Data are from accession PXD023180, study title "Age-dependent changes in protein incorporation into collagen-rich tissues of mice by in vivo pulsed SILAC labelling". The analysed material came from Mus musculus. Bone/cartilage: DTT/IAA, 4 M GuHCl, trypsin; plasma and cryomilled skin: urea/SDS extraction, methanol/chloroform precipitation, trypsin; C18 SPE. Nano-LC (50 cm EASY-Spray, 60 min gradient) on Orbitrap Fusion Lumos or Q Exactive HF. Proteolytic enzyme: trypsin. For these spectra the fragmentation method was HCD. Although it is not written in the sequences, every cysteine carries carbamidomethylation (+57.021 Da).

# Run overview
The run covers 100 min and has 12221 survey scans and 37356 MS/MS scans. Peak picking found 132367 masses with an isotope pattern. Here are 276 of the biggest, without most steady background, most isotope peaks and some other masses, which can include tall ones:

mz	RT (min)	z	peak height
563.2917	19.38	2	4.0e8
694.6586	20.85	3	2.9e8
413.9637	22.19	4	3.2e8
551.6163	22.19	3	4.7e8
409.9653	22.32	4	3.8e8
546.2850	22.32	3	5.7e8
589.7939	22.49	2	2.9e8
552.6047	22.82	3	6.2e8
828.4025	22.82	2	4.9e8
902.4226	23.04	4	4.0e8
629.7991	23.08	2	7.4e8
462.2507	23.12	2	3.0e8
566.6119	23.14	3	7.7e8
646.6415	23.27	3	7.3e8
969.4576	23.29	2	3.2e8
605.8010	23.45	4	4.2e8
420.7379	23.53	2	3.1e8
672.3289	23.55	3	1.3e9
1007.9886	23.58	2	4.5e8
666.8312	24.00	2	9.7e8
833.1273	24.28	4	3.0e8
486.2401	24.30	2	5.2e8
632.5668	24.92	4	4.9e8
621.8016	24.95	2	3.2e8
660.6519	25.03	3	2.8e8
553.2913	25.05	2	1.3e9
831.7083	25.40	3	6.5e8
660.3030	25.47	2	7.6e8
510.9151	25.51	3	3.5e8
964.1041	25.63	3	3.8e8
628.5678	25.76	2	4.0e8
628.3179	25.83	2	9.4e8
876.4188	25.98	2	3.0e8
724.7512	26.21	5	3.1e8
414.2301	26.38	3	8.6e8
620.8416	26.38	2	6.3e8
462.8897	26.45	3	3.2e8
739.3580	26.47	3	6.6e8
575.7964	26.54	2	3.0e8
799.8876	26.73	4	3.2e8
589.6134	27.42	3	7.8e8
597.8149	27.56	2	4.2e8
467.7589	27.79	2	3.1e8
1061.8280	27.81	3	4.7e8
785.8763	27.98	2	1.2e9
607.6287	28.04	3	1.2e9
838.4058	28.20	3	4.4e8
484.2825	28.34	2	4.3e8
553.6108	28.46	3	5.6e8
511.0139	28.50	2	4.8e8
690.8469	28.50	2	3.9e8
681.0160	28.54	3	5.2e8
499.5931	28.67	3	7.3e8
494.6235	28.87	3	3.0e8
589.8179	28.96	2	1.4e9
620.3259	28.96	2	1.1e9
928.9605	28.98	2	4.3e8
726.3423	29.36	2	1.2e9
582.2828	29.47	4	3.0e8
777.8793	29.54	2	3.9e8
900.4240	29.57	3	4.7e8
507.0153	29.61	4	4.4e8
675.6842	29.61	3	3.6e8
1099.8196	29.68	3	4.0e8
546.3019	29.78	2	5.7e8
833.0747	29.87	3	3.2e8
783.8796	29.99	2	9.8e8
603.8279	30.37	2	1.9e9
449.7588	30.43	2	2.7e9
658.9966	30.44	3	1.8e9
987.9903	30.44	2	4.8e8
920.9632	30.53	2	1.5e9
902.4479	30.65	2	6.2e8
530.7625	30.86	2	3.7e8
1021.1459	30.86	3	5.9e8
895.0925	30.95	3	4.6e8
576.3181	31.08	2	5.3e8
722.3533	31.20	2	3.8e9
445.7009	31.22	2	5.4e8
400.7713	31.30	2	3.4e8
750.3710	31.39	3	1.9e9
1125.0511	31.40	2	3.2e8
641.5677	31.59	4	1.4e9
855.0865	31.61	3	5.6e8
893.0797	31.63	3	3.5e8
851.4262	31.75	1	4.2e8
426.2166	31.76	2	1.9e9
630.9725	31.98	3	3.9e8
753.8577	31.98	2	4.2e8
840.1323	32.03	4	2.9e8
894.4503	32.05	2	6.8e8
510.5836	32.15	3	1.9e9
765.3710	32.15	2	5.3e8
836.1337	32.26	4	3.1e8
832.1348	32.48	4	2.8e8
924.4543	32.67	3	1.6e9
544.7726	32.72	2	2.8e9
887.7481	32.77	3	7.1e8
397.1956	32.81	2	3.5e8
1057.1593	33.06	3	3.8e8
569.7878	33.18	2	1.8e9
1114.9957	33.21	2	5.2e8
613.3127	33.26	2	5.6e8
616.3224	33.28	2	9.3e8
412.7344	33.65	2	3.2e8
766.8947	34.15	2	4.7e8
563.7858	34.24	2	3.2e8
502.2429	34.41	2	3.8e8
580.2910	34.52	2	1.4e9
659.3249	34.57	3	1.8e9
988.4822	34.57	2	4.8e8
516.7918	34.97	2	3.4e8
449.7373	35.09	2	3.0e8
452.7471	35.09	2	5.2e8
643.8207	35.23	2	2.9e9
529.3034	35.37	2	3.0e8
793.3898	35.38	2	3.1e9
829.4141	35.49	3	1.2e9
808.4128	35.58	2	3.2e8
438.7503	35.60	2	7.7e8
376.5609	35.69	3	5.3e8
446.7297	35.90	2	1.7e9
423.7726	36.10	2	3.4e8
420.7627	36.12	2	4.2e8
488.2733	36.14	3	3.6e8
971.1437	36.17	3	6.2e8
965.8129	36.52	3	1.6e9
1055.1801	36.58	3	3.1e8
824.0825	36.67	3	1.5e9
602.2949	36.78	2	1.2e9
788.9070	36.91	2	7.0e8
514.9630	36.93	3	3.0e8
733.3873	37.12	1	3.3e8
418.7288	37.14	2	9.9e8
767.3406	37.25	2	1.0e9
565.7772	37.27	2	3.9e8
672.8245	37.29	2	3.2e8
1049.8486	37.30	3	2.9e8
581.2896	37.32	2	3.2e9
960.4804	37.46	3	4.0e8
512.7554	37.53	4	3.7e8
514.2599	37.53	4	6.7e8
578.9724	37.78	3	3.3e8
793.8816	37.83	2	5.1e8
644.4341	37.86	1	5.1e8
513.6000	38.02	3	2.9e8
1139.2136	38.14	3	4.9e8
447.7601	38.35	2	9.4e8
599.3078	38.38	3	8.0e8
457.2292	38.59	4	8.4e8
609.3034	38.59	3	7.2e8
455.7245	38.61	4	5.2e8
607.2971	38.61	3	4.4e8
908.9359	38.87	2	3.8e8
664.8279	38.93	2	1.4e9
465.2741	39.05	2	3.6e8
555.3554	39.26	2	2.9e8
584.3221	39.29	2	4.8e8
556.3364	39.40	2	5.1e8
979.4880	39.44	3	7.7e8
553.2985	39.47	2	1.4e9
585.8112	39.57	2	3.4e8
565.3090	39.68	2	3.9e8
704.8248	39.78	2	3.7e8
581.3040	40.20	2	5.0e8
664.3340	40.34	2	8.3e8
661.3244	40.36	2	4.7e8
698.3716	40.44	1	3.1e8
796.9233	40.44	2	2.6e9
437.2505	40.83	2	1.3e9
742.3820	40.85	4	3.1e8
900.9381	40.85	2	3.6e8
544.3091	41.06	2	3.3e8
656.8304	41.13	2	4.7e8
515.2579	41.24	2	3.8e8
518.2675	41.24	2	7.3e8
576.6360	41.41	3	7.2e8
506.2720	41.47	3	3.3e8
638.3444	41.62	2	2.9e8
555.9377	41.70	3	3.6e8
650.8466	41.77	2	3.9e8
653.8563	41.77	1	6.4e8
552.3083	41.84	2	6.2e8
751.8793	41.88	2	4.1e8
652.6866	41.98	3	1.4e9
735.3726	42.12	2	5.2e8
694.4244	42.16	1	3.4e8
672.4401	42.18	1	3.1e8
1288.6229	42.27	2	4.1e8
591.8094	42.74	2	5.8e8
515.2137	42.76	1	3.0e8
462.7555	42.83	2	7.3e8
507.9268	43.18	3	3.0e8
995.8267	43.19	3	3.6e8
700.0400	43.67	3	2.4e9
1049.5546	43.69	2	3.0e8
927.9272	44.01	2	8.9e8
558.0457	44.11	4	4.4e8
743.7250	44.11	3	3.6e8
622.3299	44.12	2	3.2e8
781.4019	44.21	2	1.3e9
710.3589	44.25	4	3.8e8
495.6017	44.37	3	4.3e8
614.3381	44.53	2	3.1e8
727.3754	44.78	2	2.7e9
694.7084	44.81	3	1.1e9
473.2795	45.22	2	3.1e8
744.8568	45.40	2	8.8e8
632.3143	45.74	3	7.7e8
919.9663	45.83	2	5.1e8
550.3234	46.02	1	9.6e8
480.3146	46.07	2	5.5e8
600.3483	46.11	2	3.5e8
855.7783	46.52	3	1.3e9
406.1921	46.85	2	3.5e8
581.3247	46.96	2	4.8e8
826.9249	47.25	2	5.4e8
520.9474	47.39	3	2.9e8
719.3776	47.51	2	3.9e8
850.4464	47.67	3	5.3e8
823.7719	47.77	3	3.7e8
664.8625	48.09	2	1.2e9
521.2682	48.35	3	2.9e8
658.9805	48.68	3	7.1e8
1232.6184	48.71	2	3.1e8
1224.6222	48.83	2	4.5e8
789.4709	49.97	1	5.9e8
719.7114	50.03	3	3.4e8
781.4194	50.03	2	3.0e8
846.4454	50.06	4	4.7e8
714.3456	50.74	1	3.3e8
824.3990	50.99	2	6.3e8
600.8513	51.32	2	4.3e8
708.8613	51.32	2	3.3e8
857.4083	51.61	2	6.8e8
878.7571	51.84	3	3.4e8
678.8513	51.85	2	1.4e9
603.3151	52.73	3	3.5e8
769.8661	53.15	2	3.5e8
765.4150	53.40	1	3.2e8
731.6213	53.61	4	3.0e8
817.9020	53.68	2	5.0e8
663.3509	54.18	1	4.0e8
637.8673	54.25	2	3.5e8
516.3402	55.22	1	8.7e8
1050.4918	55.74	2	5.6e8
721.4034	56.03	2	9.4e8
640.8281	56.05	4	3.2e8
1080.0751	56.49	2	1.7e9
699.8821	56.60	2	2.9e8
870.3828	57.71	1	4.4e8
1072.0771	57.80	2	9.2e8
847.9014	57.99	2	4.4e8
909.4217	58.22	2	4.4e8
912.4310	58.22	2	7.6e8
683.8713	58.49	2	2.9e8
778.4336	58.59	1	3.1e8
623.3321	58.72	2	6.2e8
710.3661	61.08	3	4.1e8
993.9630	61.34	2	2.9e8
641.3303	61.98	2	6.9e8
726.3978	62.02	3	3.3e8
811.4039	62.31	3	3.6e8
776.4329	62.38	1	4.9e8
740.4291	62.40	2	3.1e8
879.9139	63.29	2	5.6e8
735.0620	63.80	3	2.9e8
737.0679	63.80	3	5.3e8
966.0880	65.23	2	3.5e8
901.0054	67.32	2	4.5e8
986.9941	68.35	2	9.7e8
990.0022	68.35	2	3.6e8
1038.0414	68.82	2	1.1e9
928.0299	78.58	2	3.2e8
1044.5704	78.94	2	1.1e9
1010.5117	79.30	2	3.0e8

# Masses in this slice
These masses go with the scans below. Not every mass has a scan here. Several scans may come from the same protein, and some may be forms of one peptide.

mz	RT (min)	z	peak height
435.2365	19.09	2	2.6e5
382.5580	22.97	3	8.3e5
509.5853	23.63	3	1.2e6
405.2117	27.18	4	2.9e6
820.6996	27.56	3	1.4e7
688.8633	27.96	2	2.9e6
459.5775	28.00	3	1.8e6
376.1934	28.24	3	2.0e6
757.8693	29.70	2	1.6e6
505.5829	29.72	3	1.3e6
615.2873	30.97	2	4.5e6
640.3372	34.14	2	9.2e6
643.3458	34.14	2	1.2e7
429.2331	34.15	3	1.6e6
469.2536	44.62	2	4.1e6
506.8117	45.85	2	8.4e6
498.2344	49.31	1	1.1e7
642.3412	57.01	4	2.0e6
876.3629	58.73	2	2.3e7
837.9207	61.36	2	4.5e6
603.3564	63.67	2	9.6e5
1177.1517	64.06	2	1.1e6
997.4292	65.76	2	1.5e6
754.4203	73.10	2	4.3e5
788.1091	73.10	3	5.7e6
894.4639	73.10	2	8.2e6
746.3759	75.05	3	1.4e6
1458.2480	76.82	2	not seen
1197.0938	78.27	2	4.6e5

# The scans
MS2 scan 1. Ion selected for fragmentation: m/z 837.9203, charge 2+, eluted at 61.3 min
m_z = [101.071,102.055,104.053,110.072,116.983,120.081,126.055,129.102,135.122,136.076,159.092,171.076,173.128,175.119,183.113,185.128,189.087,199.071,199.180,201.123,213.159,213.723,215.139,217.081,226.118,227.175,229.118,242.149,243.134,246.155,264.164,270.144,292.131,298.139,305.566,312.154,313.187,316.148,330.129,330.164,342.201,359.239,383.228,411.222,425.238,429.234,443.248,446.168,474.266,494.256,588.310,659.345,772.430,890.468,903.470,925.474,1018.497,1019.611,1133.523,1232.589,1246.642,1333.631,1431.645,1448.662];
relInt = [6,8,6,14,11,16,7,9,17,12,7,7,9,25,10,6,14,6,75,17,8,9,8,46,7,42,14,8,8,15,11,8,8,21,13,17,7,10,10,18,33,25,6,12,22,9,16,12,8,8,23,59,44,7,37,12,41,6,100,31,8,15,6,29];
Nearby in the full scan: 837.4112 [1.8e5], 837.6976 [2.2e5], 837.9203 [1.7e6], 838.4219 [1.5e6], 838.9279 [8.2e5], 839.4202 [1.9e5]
Possible identities: {"LLDTVDDMLANDIAR": "99%"}
Source protein: EH domain-containing protein 1 (Ehd1, Q9WVK4)
Interpreted peaks: 104.053 M immonium | 173.128 int TV-CO | 175.119 y(1) | 183.113 int TV-H2O | 185.128 int LA | 189.087 int DT-CO | 199.071 int DT-H2O | 199.180 a(2) | 201.123 int TV | 217.081 int DT | 227.175 b(2) | 229.118 int LD | 246.155 y(2) | 298.139 int DTV-H2O | 312.154 int LDT-H2O | 316.148 int DTV | 330.129 int VDD | 330.164 int LDT | 342.201 b(3) | 359.239 y(3) | 425.238 b(4)-H2O | 429.234 int LDTV | 443.248 b(4) | 474.266 y(4) | 588.310 y(5) | 659.345 y(6) | 772.430 y(7) | 903.470 y(8) | 1018.497 y(9) | 1133.523 y(10) | 1232.589 y(11) | 1333.631 y(12) | 1431.645 y(13)-NH3 | 1448.662 y(13)

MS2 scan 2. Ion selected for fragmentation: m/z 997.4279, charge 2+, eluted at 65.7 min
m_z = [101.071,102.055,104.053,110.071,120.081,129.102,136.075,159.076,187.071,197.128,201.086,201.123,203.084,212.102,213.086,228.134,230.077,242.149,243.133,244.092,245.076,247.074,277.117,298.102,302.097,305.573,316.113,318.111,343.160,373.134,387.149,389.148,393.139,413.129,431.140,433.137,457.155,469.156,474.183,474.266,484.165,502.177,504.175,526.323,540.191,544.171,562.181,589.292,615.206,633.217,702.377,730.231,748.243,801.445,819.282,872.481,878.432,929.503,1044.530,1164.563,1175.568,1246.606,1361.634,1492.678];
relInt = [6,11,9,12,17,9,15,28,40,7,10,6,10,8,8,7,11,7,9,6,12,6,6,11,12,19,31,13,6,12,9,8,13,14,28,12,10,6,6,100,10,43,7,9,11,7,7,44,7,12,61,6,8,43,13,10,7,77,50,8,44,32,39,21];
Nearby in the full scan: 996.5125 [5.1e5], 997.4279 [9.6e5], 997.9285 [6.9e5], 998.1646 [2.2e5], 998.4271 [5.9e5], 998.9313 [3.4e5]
Possible identities: {"DAEDAMDAMDGAVLDGREL": "99%"}
Source protein: Serine/arginine-rich splicing factor 2 (Srsf2, Q62093)
Interpreted peaks: 102.055 E immonium | 104.053 M immonium | 159.076 a(2) | 187.071 b(2) | 201.086 int AE | 203.084 int AM | 228.134 int GAV | 243.133 y(2)-H2O | 244.092 int DGA | 245.076 int ED | 247.074 int MD | 298.102 b(3)-H2O | 316.113 b(3) | 318.111 int DAM | 343.160 int DGAV | 387.149 int AEDA | 389.148 int AMDA | 413.129 b(4)-H2O | 431.140 b(4) | 433.137 int DAMD | 474.183 a(5) | 474.266 y(4) | 484.165 b(5)-H2O | 502.177 b(5) | 589.292 y(5) | 615.206 b(6)-H2O | 633.217 b(6) | 702.377 y(6) | 730.231 b(7)-H2O | 748.243 b(7) | 801.445 y(7) | 819.282 b(8) | 872.481 y(8) | 929.503 y(9) | 1044.530 y(10) | 1175.568 y(11) | 1246.606 y(12) | 1361.634 y(13) | 1492.678 y(14)

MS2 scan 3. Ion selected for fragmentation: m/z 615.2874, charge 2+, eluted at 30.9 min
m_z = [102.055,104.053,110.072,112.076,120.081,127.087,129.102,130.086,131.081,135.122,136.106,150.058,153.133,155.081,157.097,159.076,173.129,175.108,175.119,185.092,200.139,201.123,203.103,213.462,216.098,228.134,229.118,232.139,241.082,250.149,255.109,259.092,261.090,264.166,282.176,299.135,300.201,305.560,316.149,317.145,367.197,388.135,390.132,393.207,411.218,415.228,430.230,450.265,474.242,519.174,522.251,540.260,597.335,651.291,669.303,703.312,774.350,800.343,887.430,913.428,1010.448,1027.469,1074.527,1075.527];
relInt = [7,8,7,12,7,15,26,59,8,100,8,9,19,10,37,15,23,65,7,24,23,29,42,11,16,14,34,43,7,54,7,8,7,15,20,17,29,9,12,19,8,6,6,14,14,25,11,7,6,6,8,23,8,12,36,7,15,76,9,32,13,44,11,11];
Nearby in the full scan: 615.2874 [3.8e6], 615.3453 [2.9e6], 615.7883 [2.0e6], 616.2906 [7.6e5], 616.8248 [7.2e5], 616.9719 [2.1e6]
Possible identities: {"TTGGIDDM[Oxidation]YLK": "40%"}
Source protein: T-complex protein 1 subunit alpha (Tcp1, P11983), if the peptide is right
Interpreted peaks: 104.053 M immonium | 129.102 y(1)-H2O | 130.086 y(1)-NH3 | 175.108 a(2) | 185.092 b(2)-H2O | 203.103 b(2) | 216.098 int TGG | 228.134 int GGI | 299.135 b(4)-H2O | 317.145 b(4) | 430.230 b(5) | 800.343 y(6) | 913.428 y(7) | 1010.448 y(9)-NH3 | 1027.469 y(9)

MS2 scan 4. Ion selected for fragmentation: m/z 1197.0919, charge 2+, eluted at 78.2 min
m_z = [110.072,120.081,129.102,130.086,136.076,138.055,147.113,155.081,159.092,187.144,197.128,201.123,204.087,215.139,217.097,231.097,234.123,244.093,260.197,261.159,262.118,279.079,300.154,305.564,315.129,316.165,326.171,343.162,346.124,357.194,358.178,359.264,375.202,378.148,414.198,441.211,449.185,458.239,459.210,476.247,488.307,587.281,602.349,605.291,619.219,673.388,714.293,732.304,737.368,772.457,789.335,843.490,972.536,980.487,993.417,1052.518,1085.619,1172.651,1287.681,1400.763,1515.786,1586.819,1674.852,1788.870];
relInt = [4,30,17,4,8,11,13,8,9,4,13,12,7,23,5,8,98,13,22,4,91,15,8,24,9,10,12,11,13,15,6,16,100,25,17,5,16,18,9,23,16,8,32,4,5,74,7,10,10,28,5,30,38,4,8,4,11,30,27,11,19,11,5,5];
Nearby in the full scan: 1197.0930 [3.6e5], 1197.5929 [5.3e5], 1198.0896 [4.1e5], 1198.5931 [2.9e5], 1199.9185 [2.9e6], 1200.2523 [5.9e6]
Possible identities: {"NFLTEDSADLDSIEAVANEVLK": "99%"}
Source protein: Laminin subunit beta-1 (Lamb1, P02469)
Interpreted peaks: 120.081 F immonium | 129.102 y(1)-H2O | 130.086 y(1)-NH3 | 147.113 y(1) | 187.144 int LT-CO | 197.128 int LT-H2O | 201.123 int SI | 215.139 int LT | 231.097 int TE | 234.123 a(2) | 244.093 int NE | 260.197 y(2) | 261.159 int FL | 262.118 b(2) | 300.154 int ADL | 315.129 int ANE | 343.162 int NEV | 346.124 int TED | 357.194 b(3)-H2O | 358.178 b(3)-NH3 | 359.264 y(3) | 375.202 b(3) | 414.198 int VANE | 458.239 b(4)-H2O | 459.210 int LTED | 476.247 b(4) | 488.307 y(4) | 587.281 b(5)-H2O | 602.349 y(5) | 605.291 b(5) | 673.388 y(6) | 772.457 y(7) | 789.335 b(7)-H2O | 843.490 y(8) | 972.536 y(9) | 993.417 b(9) | 1085.619 y(10) | 1172.651 y(11) | 1287.681 y(12) | 1400.763 y(13) | 1515.786 y(14) | 1586.819 y(15) | 1788.870 y(17)

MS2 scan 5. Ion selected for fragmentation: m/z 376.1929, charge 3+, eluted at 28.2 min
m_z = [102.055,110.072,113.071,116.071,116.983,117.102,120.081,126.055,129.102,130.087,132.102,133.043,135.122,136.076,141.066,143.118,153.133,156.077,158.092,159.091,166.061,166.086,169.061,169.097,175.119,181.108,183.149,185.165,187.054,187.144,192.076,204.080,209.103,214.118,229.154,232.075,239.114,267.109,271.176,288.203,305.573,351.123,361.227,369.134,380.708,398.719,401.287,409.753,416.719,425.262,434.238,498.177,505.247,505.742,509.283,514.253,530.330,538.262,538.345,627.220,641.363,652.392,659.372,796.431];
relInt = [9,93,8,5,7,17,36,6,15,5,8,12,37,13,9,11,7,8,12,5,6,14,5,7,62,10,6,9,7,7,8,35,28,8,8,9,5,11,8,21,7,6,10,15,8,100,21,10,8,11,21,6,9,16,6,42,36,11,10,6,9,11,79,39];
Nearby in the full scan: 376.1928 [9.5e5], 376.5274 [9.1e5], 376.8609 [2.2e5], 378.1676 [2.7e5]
Possible identities: {"VCAHEELLR": "99%"}
Source protein: Microfibrillar-associated protein 2 (Mfap2, P55002)
Interpreted peaks: 102.055 E immonium | 110.072 H immonium | 133.043 C(cam) immonium | 158.092 y(1)-NH3 | 175.119 y(1) | 181.108 int AH-CO | 204.080 int CA-CO | 209.103 int AH | 232.075 int CA | 239.114 int HE-CO | 267.109 int HE | 271.176 y(2)-NH3 | 288.203 y(2) | 369.134 int CAH | 398.719 y(6)++ | 401.287 y(3) | 434.238 y(7)++ | 498.177 int CAHE | 505.247 y(8)-H2O++ | 505.742 y(8)-NH3++ | 514.253 y(8)++ | 530.330 y(4) | 641.363 y(5)-H2O | 659.372 y(5) | 796.431 y(6)

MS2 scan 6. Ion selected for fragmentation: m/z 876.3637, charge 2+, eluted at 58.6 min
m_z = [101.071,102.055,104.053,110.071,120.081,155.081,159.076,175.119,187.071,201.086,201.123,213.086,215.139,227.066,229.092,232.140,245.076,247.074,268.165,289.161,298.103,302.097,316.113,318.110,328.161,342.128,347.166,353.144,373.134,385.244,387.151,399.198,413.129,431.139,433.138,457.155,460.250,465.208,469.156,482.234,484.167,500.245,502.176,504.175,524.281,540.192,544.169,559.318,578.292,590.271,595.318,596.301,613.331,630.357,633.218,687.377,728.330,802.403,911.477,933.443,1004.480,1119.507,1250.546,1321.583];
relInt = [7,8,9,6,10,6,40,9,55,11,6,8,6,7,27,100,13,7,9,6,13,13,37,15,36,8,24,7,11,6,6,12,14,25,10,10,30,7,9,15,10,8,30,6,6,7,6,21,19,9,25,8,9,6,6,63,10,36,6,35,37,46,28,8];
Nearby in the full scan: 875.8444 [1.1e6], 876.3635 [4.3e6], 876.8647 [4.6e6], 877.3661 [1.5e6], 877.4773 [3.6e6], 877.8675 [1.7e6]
Relative to scan 2, the neutral mass is about 242.13 Da lighter. Recurring here: scan 2's b(2), b(3), b(4), b(5) and b(6). Shifted by that mass: scan 2's y(4) to 232.140 (y(2) here), y(5) to 347.166 (y(3) here), y(6) to 460.250 (y(4) here), y(7) to 559.318 (y(5) here), y(8) to 630.357 (y(6) here).
Possible identities: {"DAEDAMDAMDGAVLDGR": "99%"}
Source protein: Serine/arginine-rich splicing factor 2 (Srsf2, Q62093)
Interpreted peaks: 102.055 E immonium | 104.053 M immonium | 159.076 a(2) | 175.119 y(1) | 187.071 b(2) | 201.086 int AE | 227.066 int ED-H2O | 232.140 y(2) | 245.076 int ED | 247.074 int MD | 298.103 b(3)-H2O | 316.113 b(3) | 318.110 int DAM | 347.166 y(3) | 387.151 int AEDA | 413.129 b(4)-H2O | 431.139 b(4) | 433.138 int DAMD | 460.250 y(4) | 484.167 b(5)-H2O | 502.176 b(5) | 559.318 y(5) | 613.331 y(6)-NH3 | 630.357 y(6) | 633.218 b(6) | 687.377 y(7) | 802.403 y(8) | 933.443 y(9) | 1004.480 y(10) | 1119.507 y(11) | 1250.546 y(12) | 1321.583 y(13)

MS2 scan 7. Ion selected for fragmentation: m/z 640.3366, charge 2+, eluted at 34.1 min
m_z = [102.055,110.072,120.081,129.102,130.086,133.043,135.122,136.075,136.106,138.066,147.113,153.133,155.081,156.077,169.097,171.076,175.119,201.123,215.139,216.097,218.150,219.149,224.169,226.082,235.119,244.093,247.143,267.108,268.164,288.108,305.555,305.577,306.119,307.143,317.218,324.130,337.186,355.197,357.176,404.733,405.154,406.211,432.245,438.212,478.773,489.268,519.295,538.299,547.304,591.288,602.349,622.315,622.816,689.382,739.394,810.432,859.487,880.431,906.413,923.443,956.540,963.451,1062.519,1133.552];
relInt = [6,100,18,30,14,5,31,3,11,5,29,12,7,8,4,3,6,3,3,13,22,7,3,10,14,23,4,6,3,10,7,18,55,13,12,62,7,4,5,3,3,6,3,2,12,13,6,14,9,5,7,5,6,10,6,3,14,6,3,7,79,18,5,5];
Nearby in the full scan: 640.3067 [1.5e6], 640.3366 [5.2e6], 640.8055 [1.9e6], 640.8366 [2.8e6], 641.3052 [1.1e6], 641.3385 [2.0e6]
Possible identities: {"GEHPGLSIGDVAK": "99%"}
Source protein: High mobility group protein B1 (Hmgb1, P63158)
Interpreted peaks: 102.055 E immonium | 110.072 H immonium | 129.102 y(1)-H2O | 130.086 y(1)-NH3 | 147.113 y(1) | 155.081 int PG | 201.123 y(2)-NH3 | 218.150 y(2) | 235.119 int HP | 267.108 int EH | 268.164 int PGL | 306.119 b(3)-H2O | 317.218 y(3) | 324.130 b(3) | 355.197 int PGLS | 432.245 y(4) | 478.773 y(10)++ | 489.268 y(5) | 538.299 y(11)-H2O++ | 547.304 y(11)++ | 591.288 b(6) | 602.349 y(6) | 689.382 y(7) | 859.487 y(9) | 956.540 y(10) | 963.451 b(10) | 1062.519 b(11) | 1133.552 b(12)

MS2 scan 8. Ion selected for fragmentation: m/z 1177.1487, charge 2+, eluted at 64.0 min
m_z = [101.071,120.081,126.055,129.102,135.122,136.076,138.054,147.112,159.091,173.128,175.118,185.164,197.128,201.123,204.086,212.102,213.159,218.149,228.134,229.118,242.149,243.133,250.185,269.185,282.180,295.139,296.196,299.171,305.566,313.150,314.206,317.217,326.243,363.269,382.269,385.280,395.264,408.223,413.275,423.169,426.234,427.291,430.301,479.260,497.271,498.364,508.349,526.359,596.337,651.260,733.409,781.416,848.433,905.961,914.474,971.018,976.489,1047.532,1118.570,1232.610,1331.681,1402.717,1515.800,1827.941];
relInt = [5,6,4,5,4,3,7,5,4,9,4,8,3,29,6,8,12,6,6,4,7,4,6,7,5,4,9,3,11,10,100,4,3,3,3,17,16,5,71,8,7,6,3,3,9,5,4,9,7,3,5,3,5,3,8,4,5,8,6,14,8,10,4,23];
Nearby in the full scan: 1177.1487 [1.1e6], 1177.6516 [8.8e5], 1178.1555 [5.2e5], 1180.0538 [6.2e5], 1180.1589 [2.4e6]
Possible identities: {"SLLVIPNTLAVNAAQDSTDLVAK": "99%"}
Source protein: T-complex protein 1 subunit alpha (Tcp1, P11983)
Interpreted peaks: 101.071 Q immonium | 129.102 y(1)-H2O | 147.112 y(1) | 173.128 a(2) | 185.164 int LV-CO | 201.123 b(2) | 212.102 int PN | 213.159 int LV | 218.149 y(2) | 229.118 int DL | 295.139 int PNT-H2O | 296.196 b(3)-H2O | 313.150 int PNT | 314.206 b(3) | 317.217 y(3) | 326.243 int LLV | 385.280 a(4) | 395.264 b(4)-H2O | 413.275 b(4) | 426.234 int IPNT | 430.301 y(4) | 497.271 int PNTLA | 498.364 a(5) | 508.349 b(5)-H2O | 526.359 b(5) | 596.337 int PNTLAV | 733.409 y(7) | 848.433 y(8) | 905.961 y(18)-NH3++ | 914.474 y(18)++ | 971.018 y(19)++ | 976.489 y(9) | 1047.532 y(10) | 1118.570 y(11) | 1232.610 y(12) | 1331.681 y(13) | 1402.717 y(14) | 1515.800 y(15) | 1827.941 y(18)

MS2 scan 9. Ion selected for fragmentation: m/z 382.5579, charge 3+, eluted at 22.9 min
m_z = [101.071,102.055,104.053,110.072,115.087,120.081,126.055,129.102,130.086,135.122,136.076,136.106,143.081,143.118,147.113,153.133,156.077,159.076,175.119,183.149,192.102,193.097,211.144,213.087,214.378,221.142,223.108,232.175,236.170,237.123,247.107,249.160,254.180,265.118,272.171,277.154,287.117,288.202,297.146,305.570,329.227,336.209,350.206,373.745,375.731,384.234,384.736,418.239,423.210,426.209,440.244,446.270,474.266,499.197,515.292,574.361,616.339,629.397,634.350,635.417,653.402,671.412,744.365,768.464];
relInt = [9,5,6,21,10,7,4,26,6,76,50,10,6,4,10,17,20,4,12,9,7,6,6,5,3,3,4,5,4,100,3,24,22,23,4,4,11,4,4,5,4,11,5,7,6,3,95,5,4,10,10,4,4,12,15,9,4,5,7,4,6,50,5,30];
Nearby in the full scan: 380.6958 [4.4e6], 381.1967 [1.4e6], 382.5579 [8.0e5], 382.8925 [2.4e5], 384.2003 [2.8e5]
Possible identities: {"TYIPPK[Label:13C(6)]GETK[Label:13C(6)]": "99%"}
Source protein: High mobility group protein B1 (Hmgb1, P63158)
Interpreted peaks: 102.055 E immonium | 135.122 y(1)-H2O | 136.076 Y immonium | 136.106 y(1)-NH3 | 153.133 y(1) | 183.149 int IP-CO | 211.144 int IP | 232.175 int PK[Label:13C(6)] | 236.170 y(2)-H2O | 237.123 a(2) | 247.107 b(2)-H2O | 249.160 int YI-CO | 254.180 y(2) | 265.118 b(2) | 277.154 int YI | 329.227 int PPK[Label:13C(6)] | 336.209 y(6)++ | 350.206 a(3) | 375.731 y(7)-H2O++ | 384.736 y(7)++ | 418.239 int PK[Label:13C(6)]GE | 440.244 y(4) | 515.292 int PPK[Label:13C(6)]GE | 574.361 y(5) | 616.339 int PPK[Label:13C(6)]GET | 653.402 y(6)-H2O | 671.412 y(6) | 768.464 y(7)

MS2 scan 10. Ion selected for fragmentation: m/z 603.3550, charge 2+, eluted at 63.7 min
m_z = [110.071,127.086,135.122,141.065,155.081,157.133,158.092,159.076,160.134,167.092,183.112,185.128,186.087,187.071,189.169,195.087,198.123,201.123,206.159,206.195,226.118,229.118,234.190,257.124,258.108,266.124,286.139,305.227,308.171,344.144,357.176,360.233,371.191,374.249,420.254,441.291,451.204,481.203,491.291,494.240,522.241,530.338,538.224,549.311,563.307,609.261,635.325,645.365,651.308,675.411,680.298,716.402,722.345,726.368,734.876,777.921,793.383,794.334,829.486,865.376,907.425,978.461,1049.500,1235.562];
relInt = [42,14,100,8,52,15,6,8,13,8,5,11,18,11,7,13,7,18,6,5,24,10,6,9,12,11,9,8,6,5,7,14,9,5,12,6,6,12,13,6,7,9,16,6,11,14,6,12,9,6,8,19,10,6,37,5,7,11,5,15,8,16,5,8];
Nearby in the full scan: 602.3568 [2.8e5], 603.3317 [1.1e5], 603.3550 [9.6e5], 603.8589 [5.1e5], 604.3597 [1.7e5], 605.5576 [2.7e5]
Possible identities: unidentified

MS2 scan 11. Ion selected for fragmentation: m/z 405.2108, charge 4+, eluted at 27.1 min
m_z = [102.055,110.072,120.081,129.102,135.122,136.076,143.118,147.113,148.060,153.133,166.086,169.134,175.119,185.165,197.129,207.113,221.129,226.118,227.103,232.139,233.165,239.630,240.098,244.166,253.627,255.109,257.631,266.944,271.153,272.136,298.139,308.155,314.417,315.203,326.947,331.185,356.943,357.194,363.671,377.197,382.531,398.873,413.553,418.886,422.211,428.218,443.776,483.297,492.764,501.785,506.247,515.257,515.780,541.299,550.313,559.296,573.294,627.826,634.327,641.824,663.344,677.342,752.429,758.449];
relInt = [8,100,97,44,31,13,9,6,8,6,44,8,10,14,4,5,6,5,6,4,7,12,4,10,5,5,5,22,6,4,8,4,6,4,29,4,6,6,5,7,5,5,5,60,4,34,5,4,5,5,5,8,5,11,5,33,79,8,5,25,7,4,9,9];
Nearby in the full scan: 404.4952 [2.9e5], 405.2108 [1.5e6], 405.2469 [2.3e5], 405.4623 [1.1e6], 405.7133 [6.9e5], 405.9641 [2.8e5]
Possible identities: {"DRPHEGTRPVHAVF": "70%"}
Source protein: Coronin-1A (Coro1a, O89053), if the peptide is right
Interpreted peaks: 102.055 E immonium | 110.072 H immonium | 120.081 F immonium | 166.086 y(1) | 169.134 int PV-CO | 197.129 int PV | 253.627 b(4)++ | 255.109 b(2)-NH3 | 272.136 b(2) | 382.531 b(10)+++ | 428.218 b(11)+++ | 506.247 b(4) | 573.294 b(10)++ | 641.824 b(11)++ | 677.342 b(12)++

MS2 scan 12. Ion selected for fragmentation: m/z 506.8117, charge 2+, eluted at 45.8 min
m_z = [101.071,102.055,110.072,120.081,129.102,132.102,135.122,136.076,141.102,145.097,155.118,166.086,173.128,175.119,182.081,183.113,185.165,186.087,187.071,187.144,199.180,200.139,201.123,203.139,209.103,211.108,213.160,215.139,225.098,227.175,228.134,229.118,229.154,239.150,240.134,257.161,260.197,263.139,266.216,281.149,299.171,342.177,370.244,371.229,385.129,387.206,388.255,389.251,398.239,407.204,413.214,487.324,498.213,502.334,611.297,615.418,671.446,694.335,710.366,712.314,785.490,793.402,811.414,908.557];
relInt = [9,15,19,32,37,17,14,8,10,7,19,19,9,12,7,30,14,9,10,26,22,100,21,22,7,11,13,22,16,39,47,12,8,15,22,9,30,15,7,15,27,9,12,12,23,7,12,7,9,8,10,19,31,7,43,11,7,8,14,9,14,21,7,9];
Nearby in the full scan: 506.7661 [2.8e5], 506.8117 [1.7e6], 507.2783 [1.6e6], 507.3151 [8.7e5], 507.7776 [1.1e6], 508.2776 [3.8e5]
Possible identities: {"NLNAIVQKL": "99%"}
Source protein: Coronin-1A (Coro1a, O89053)
Interpreted peaks: 101.071 Q immonium | 132.102 y(1) | 200.139 a(2) | 211.108 b(2)-NH3 | 228.134 b(2) | 260.197 y(2) | 299.171 int LNA | 342.177 b(3) | 370.244 y(3)-H2O | 371.229 y(3)-NH3 | 388.255 y(3) | 398.239 int NAIV | 413.214 b(4) | 487.324 y(4) | 671.446 y(6) | 785.490 y(7)

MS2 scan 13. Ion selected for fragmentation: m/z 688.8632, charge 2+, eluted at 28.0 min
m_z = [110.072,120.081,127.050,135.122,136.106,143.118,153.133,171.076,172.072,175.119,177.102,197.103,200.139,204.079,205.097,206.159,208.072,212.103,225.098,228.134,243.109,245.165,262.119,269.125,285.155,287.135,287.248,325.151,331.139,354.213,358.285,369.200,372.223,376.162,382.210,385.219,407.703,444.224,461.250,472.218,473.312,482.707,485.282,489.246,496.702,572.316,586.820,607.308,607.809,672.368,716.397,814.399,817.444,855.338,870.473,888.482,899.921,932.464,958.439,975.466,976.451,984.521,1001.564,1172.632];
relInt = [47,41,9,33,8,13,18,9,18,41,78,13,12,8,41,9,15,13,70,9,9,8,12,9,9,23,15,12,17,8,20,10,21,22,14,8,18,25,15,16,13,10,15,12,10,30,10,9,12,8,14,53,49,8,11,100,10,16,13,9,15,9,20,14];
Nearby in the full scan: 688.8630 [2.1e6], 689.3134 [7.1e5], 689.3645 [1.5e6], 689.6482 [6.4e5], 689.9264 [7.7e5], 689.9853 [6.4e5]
Possible identities: {"GFGNIATNEDAK[Label:13C(6)]K[Label:13C(6)]": "99%"}
Source protein: Fibrinogen beta chain (Fgb, Q8K0E8)
Interpreted peaks: 120.081 F immonium | 135.122 y(1)-H2O | 136.106 y(1)-NH3 | 153.133 y(1) | 172.072 int GN | 177.102 a(2) | 200.139 int NI-CO | 205.097 b(2) | 206.159 int AK[Label:13C(6)] | 228.134 int NI | 262.119 b(3) | 269.125 int ATN-H2O | 285.155 int GNI | 287.135 int ATN | 287.248 y(2) | 358.285 y(3) | 376.162 b(4) | 461.250 a(5) | 472.218 b(5)-NH3 | 473.312 y(4) | 489.246 b(5) | 586.820 y(11)++ | 716.397 y(6) | 817.444 y(7) | 870.473 y(8)-H2O | 888.482 y(8) | 1001.564 y(9) | 1172.632 y(11)

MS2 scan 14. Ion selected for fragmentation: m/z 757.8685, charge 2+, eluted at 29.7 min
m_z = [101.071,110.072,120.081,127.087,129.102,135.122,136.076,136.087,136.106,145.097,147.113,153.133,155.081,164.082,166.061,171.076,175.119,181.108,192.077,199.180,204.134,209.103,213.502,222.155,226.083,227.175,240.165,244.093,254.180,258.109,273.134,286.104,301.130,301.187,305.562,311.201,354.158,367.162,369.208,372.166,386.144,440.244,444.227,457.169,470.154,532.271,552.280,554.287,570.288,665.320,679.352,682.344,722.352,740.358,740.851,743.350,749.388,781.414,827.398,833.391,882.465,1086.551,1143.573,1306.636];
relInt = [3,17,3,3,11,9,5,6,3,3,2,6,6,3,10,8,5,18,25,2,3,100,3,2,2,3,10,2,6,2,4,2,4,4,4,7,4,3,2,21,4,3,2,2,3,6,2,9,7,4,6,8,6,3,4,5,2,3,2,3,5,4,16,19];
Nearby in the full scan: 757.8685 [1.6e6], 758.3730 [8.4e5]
Possible identities: {"AHYGGFTVQNEASK[Label:13C(6)]": "99%"}
Source protein: Fibrinogen beta chain (Fgb, Q8K0E8)
Interpreted peaks: 101.071 Q immonium | 110.072 H immonium | 120.081 F immonium | 135.122 y(1)-H2O | 136.076 Y immonium | 136.106 y(1)-NH3 | 153.133 y(1) | 181.108 a(2) | 209.103 b(2) | 222.155 y(2)-H2O | 226.083 int NE-H2O | 240.165 y(2) | 244.093 int NE | 273.134 int HY-CO | 301.130 int HY | 311.201 y(3) | 354.158 b(3)-H2O | 372.166 b(3) | 440.244 y(4) | 554.287 y(5) | 665.320 y(6)-NH3 | 682.344 y(6) | 722.352 y(13)++ | 781.414 y(7) | 833.391 b(8) | 882.465 y(8) | 1086.551 y(10) | 1143.573 y(11) | 1306.636 y(12)

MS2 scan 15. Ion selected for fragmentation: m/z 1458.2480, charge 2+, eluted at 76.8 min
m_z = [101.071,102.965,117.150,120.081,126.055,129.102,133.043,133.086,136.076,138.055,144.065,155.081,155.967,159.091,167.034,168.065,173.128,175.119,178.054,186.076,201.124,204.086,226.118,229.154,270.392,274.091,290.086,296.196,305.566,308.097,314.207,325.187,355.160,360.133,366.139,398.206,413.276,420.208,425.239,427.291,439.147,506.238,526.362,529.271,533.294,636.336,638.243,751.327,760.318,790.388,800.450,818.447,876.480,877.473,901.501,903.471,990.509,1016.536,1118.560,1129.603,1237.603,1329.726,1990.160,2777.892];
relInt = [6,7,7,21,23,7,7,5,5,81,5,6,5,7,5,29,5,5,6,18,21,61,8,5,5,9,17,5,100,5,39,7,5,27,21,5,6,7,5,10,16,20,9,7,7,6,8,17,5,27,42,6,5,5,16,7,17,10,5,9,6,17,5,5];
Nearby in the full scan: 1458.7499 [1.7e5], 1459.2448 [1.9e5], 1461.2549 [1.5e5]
Possible identities: {"FMCAQLPNPVLDSISIIDTPGILSGEK": "90%"}
Source protein: EH domain-containing protein 1 (Ehd1, Q9WVK4)
Interpreted peaks: 101.071 Q immonium | 120.081 F immonium | 129.102 y(1)-H2O | 133.043 C(cam) immonium | 420.208 y(4) | 439.147 b(3) | 533.294 y(5) | 638.243 b(5) | 751.327 b(6) | 800.450 y(8) | 901.501 y(9) | 1016.536 y(10) | 1129.603 y(11) | 1329.726 y(13)

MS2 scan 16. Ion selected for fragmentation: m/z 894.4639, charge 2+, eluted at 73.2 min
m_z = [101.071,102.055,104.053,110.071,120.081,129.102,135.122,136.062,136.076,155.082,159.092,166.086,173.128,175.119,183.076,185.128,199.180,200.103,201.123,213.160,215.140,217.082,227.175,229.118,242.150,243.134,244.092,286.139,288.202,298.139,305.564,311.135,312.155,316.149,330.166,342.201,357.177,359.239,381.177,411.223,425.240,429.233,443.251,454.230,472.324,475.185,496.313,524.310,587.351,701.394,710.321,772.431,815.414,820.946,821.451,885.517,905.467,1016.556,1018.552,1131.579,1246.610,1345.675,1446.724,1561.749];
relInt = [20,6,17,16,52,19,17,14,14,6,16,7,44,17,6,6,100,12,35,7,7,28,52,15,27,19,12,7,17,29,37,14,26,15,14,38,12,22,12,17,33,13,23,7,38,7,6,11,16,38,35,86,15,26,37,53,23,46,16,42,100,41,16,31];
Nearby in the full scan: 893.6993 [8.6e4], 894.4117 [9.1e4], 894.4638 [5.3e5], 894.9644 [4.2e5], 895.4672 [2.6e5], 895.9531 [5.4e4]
Relative to scan 1, the neutral mass is about 113.09 Da heavier. The peaks in common include that scan's b(2), b(3) and b(4). Moved by the same mass: that scan's y(1) to 288.202 (y(2) here), y(2) to 359.239 (y(3) here), y(3) to 472.324 (y(4) here), y(4) to 587.351 (y(5) here), y(5) to 701.394 (y(6) here).
Possible identities: {"LLDTVDDMLANDIARL": "99%"}
Source protein: EH domain-containing protein 1 (Ehd1, Q9WVK4)
Interpreted peaks: 104.053 M immonium | 173.128 int TV-CO | 185.128 int LA | 199.180 a(2) | 201.123 int TV | 217.082 int DT | 227.175 b(2) | 229.118 int LD | 288.202 y(2) | 298.139 int DTV-H2O | 312.155 int LDT-H2O | 316.149 int DTV | 330.166 int LDT | 342.201 b(3) | 359.239 y(3) | 425.240 b(4)-H2O | 429.233 int LDTV | 443.251 b(4) | 472.324 y(4) | 475.185 int DDML | 524.310 b(5)-H2O | 587.351 y(5) | 701.394 y(6) | 772.431 y(7) | 885.517 y(8) | 1016.556 y(9) | 1131.579 y(10) | 1246.610 y(11) | 1345.675 y(12) | 1446.724 y(13) | 1561.749 y(14)

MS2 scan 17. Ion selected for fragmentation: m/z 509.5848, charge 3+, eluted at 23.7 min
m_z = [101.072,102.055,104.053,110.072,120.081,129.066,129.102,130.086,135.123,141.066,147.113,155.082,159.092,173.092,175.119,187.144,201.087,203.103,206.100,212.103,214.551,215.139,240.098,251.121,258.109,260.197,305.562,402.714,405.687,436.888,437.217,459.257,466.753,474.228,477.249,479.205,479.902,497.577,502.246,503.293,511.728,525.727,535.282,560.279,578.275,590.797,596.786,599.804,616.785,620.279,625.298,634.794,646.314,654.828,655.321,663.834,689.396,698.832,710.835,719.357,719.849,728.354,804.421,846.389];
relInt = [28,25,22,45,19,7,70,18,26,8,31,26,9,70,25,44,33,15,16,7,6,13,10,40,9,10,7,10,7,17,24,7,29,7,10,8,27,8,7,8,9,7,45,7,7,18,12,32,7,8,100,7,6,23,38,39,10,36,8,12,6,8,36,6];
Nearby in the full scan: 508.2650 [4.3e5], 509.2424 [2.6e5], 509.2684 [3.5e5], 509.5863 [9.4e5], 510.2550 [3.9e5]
Possible identities: {"AEQEHGRLEGCLK": "99%"}
Source protein: C-type lectin domain family 11 member A (Clec11a, O88200)
Interpreted peaks: 101.072 Q immonium | 102.055 E immonium | 110.072 H immonium | 129.102 y(1)-H2O | 130.086 y(1)-NH3 | 147.113 y(1) | 173.092 a(2) | 201.087 b(2) | 260.197 y(2) | 466.753 y(8)++ | 477.249 y(4) | 535.282 y(9)++ | 590.797 y(10)-H2O++ | 599.804 y(10)++ | 654.828 y(11)-H2O++ | 655.321 y(11)-NH3++ | 663.834 y(11)++ | 728.354 y(12)++

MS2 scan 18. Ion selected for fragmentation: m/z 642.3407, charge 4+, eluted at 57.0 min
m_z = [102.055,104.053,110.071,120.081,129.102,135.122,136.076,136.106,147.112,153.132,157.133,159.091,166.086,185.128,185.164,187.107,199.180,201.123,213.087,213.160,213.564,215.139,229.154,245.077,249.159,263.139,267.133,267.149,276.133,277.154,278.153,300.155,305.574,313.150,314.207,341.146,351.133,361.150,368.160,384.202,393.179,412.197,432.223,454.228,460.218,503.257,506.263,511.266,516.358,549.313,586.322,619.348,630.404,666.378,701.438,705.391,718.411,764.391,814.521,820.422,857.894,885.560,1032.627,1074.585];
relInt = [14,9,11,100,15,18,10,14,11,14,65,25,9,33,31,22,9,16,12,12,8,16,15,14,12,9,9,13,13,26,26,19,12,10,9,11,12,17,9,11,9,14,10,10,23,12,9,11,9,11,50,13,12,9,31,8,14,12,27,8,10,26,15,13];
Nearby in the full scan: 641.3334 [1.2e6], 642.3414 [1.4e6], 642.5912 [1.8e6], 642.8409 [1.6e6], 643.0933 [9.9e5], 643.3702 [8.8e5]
Possible identities: {"LADVDK[Label:13C(6)]DGLLDDEEFALANHLIK[Label:13C(6)]": "90%"}
Source protein: EH domain-containing protein 1 (Ehd1, Q9WVK4)
Interpreted peaks: 102.055 E immonium | 110.071 H immonium | 120.081 F immonium | 135.122 y(1)-H2O | 136.106 y(1)-NH3 | 153.132 y(1) | 157.133 a(2) | 185.128 b(2) | 300.155 b(3) | 516.358 y(4) | 630.404 y(5) | 701.438 y(6) | 814.521 y(7) | 885.560 y(8) | 1032.627 y(9)

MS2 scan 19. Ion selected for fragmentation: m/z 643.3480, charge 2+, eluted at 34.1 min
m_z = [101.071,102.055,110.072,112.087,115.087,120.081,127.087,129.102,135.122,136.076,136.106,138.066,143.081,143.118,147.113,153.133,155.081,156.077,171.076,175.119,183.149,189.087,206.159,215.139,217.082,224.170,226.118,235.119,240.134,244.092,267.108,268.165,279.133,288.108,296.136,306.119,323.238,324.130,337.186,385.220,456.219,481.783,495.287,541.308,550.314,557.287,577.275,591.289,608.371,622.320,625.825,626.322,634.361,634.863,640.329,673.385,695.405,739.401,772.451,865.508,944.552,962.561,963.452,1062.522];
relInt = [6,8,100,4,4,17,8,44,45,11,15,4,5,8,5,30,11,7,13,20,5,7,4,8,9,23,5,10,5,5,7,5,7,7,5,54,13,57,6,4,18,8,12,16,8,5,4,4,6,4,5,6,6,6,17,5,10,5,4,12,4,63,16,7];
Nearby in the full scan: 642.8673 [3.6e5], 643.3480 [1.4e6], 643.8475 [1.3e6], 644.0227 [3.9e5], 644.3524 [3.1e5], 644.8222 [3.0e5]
Compared with scan 7, this peptide measures about 6.02 Da heavier. Recurring here: scan 7's b(3), b(6), b(10) and b(11). Moved by the same mass: scan 7's y(1) to 153.133, y(2) to 224.170, y(3) to 323.238, y(5) to 495.287, y(6) to 608.371.
Possible identities: {"GEHPGLSIGDVAK[Label:13C(6)]": "99%"}
Source protein: High mobility group protein B1 (Hmgb1, P63158)
Interpreted peaks: 102.055 E immonium | 110.072 H immonium | 127.087 int PG-CO | 135.122 y(1)-H2O | 136.106 y(1)-NH3 | 153.133 y(1) | 155.081 int PG | 206.159 y(2)-H2O | 224.170 y(2) | 235.119 int HP | 267.108 int EH | 268.165 int PGL | 296.136 a(3) | 306.119 b(3)-H2O | 323.238 y(3) | 324.130 b(3) | 481.783 y(10)++ | 495.287 y(5) | 541.308 y(11)-H2O++ | 550.314 y(11)++ | 591.289 b(6) | 608.371 y(6) | 695.405 y(7) | 865.508 y(9) | 944.552 y(10)-H2O | 962.561 y(10) | 963.452 b(10) | 1062.522 b(11)

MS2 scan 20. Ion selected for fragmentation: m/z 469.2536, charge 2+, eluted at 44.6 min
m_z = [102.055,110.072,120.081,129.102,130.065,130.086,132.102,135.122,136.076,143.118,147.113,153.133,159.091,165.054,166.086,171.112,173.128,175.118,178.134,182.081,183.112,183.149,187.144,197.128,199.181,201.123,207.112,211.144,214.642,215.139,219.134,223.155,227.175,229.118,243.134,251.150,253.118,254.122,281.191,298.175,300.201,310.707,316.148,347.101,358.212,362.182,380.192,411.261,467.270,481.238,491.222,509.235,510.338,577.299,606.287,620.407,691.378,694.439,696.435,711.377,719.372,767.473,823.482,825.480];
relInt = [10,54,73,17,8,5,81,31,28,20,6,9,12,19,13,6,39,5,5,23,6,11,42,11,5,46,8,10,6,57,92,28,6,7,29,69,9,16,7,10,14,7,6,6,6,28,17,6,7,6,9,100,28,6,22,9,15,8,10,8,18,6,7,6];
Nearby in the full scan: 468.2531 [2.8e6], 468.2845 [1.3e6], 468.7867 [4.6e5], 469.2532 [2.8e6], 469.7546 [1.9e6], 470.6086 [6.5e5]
Possible identities: {"HLEEPLSL": "99%"}
Source protein: Coronin-1A (Coro1a, O89053)
Interpreted peaks: 102.055 E immonium | 110.072 H immonium | 132.102 y(1) | 183.149 int PL-CO | 201.123 y(2)-H2O | 211.144 int PL | 215.139 int LE-CO | 219.134 y(2) | 223.155 a(2) | 243.134 int LE | 251.150 b(2) | 298.175 int PLS | 362.182 b(3)-H2O | 380.192 b(3) | 411.261 y(4)-H2O | 481.238 a(4) | 491.222 b(4)-H2O | 509.235 b(4) | 606.287 b(5) | 691.378 a(6) | 719.372 b(6)

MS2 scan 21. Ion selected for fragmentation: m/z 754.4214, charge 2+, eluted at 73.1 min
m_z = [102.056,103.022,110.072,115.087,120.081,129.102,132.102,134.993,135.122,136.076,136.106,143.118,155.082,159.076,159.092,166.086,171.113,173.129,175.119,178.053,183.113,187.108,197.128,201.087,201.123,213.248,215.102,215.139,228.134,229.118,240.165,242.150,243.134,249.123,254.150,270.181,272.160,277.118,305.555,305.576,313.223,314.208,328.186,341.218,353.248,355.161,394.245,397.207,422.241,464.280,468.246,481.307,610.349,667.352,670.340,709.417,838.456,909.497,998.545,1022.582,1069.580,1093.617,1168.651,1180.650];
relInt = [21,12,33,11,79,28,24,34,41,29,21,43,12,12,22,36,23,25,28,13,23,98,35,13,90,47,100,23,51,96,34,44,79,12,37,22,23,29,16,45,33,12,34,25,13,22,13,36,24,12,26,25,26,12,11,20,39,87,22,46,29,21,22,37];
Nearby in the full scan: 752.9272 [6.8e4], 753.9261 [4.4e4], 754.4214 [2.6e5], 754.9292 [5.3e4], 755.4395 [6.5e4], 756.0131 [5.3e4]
Possible identities: {"DVLSALAEVEQLSK[Label:13C(6)]": "99%"}
Source protein: Laminin subunit beta-1 (Lamb1, P02469)
Interpreted peaks: 102.056 E immonium | 135.122 y(1)-H2O | 136.106 y(1)-NH3 | 187.108 a(2) | 215.102 b(2) | 240.165 y(2) | 254.150 int LSA-H2O | 272.160 int LSA | 328.186 b(3) | 353.248 y(3) | 397.207 b(4)-H2O | 464.280 y(4)-NH3 | 468.246 b(5)-H2O | 481.307 y(4) | 610.349 y(5) | 709.417 y(6) | 838.456 y(7) | 909.497 y(8) | 1022.582 y(9) | 1093.617 y(10) | 1180.650 y(11)

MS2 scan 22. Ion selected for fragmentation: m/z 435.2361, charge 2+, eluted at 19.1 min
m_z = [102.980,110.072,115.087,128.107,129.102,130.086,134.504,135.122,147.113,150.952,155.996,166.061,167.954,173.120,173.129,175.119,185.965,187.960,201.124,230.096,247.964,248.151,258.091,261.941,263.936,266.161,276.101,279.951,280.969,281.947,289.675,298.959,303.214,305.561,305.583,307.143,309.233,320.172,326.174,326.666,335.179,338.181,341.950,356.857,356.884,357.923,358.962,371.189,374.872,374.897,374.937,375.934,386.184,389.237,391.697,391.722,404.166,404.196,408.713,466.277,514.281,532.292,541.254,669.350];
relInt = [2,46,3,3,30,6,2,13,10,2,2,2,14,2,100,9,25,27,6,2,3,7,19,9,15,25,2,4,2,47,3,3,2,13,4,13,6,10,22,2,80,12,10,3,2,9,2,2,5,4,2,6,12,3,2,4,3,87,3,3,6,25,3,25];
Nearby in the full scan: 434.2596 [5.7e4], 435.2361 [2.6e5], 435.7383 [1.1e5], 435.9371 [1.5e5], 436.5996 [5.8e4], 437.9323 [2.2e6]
Possible identities: {"SIHKPCK": "99%"}
Source protein: Microfibrillar-associated protein 2 (Mfap2, P55002)
Interpreted peaks: 110.072 H immonium | 129.102 y(1)-H2O | 130.086 y(1)-NH3 | 147.113 y(1) | 173.129 a(2) | 201.124 b(2) | 230.096 int PC-CO | 258.091 int PC | 266.161 int HK | 307.143 y(2) | 320.172 b(3)-H2O | 326.666 y(5)-NH3++ | 335.179 y(5)++ | 338.181 b(3) | 386.184 y(3)-H2O | 391.722 y(6)++ | 404.196 y(3) | 466.277 b(4) | 514.281 y(4)-H2O | 532.292 y(4) | 669.350 y(5)

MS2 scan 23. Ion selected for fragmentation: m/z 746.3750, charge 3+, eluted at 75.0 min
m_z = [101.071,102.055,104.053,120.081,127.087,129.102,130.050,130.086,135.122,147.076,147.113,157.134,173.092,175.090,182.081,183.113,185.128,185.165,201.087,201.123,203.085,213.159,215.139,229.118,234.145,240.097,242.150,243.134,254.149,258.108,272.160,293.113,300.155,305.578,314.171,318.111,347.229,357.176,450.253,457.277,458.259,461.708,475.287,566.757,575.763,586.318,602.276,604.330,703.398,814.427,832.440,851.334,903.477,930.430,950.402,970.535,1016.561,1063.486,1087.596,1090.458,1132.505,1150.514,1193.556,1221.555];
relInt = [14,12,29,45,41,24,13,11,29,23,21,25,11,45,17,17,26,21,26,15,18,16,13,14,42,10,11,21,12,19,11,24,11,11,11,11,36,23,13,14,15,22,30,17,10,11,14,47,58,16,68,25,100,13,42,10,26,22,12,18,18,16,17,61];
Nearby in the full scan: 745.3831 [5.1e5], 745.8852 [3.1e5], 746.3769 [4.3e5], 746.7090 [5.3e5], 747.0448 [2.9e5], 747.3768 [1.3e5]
Possible identities: {"AMDFDRDVLSALAEVEQLSK": "99%"}
Source protein: Laminin subunit beta-1 (Lamb1, P02469)
Interpreted peaks: 101.071 Q immonium | 102.055 E immonium | 104.053 M immonium | 120.081 F immonium | 129.102 y(1)-H2O | 130.086 y(1)-NH3 | 147.113 y(1) | 157.134 int AL-CO | 173.092 int AE-CO | 175.090 a(2) | 183.113 int LS-H2O | 185.128 int AL | 185.165 int VL-CO | 201.087 int AE | 201.123 int LS | 203.085 b(2) | 213.159 int VL | 229.118 int EV | 234.145 y(2) | 240.097 int EQ-H2O | 242.150 int QL | 254.149 int LSA-H2O | 258.108 int EQ | 272.160 int LSA | 300.155 int AEV | 314.171 int LAE | 318.111 b(3) | 347.229 y(3) | 357.176 int VEQ | 457.277 y(4)-H2O | 458.259 y(4)-NH3 | 475.287 y(4) | 566.757 b(10)-H2O++ | 575.763 b(10)++ | 586.318 y(5)-H2O | 602.276 b(11)-H2O++ | 604.330 y(5) | 703.398 y(6) | 814.427 y(7)-H2O | 832.440 y(7) | 851.334 b(7) | 903.477 y(8) | 950.402 b(8) | 1016.561 y(9) | 1063.486 b(9) | 1087.596 y(10) | 1132.505 b(10)-H2O | 1150.514 b(10) | 1193.556 a(11) | 1221.555 b(11)

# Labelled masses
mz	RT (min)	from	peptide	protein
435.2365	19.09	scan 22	SIHKPCK	Mfap2
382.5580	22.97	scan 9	TYIPPK[Label:13C(6)]GETK[Label:13C(6)]	Hmgb1
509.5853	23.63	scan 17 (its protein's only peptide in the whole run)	AEQEHGRLEGCLK	Clec11a (rests on one peptide)
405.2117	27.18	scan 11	DRPHEGTRPVHAVF (uncertain)	Coro1a, if the peptide is right
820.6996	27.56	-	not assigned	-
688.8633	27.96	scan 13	GFGNIATNEDAK[Label:13C(6)]K[Label:13C(6)]	Fgb
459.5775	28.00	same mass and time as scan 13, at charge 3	GFGNIATNEDAK[Label:13C(6)]K[Label:13C(6)]	Fgb
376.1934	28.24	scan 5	VCAHEELLR	Mfap2
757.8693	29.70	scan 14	AHYGGFTVQNEASK[Label:13C(6)]	Fgb
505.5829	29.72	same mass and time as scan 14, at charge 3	AHYGGFTVQNEASK[Label:13C(6)]	Fgb
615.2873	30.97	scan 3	TTGGIDDM[Oxidation]YLK (only a guess)	Tcp1, if the peptide is right
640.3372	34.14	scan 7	GEHPGLSIGDVAK	Hmgb1
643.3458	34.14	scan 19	GEHPGLSIGDVAK[Label:13C(6)]	Hmgb1
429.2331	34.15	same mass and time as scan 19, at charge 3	GEHPGLSIGDVAK[Label:13C(6)]	Hmgb1
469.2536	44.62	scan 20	HLEEPLSL	Coro1a
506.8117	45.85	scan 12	NLNAIVQKL	Coro1a
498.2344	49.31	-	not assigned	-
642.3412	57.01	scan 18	LADVDK[Label:13C(6)]DGLLDDEEFALANHLIK[Label:13C(6)]	Ehd1
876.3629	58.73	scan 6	DAEDAMDAMDGAVLDGR	Srsf2
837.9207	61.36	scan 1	LLDTVDDMLANDIAR	Ehd1
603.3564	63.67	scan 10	not assigned	-
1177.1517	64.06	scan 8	SLLVIPNTLAVNAAQDSTDLVAK	Tcp1
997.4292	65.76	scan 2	DAEDAMDAMDGAVLDGREL	Srsf2
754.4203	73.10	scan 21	DVLSALAEVEQLSK[Label:13C(6)]	Lamb1
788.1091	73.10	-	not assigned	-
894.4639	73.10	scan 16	LLDTVDDMLANDIARL	Ehd1
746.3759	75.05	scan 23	AMDFDRDVLSALAEVEQLSK	Lamb1
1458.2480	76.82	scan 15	FMCAQLPNPVLDSISIIDTPGILSGEK	Ehd1
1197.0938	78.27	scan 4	NFLTEDSADLDSIEAVANEVLK	Lamb1

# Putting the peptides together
- Scans 1, 15, 16 and 18: 4 peptides of EH domain-containing protein 1 (Ehd1, Q9WVK4). These scans cover residues 136-162, 378-393 and 487-509 of its 534 residues.
- Scans 2 and 6: 2 peptides of Serine/arginine-rich splicing factor 2 (Srsf2, Q62093). These scans cover residues 67-85 of its 221 residues.
- Scans 4, 21 and 23: 3 peptides of Laminin subunit beta-1 (Lamb1, P02469). These scans cover residues 1444-1463 and 1509-1530 of its 1786 residues.
- Scans 5 and 22: 2 peptides of Microfibrillar-associated protein 2 (Mfap2, P55002). These scans cover residues 109-115 and 141-149 of its 183 residues.
- Scans 7, 9 and 19: 2 peptides of High mobility group protein B1 (Hmgb1, P63158). These scans cover residues 77-86 and 115-127 of its 215 residues.
- Scans 12 and 20: 2 peptides of Coronin-1A (Coro1a, O89053). These scans cover residues 254-261 and 439-447 of its 461 residues. Scan 11 may belong here too.
- Scans 13 and 14: 2 peptides of Fibrinogen beta chain (Fgb, Q8K0E8). These scans cover residues 292-304 and 344-357 of its 481 residues.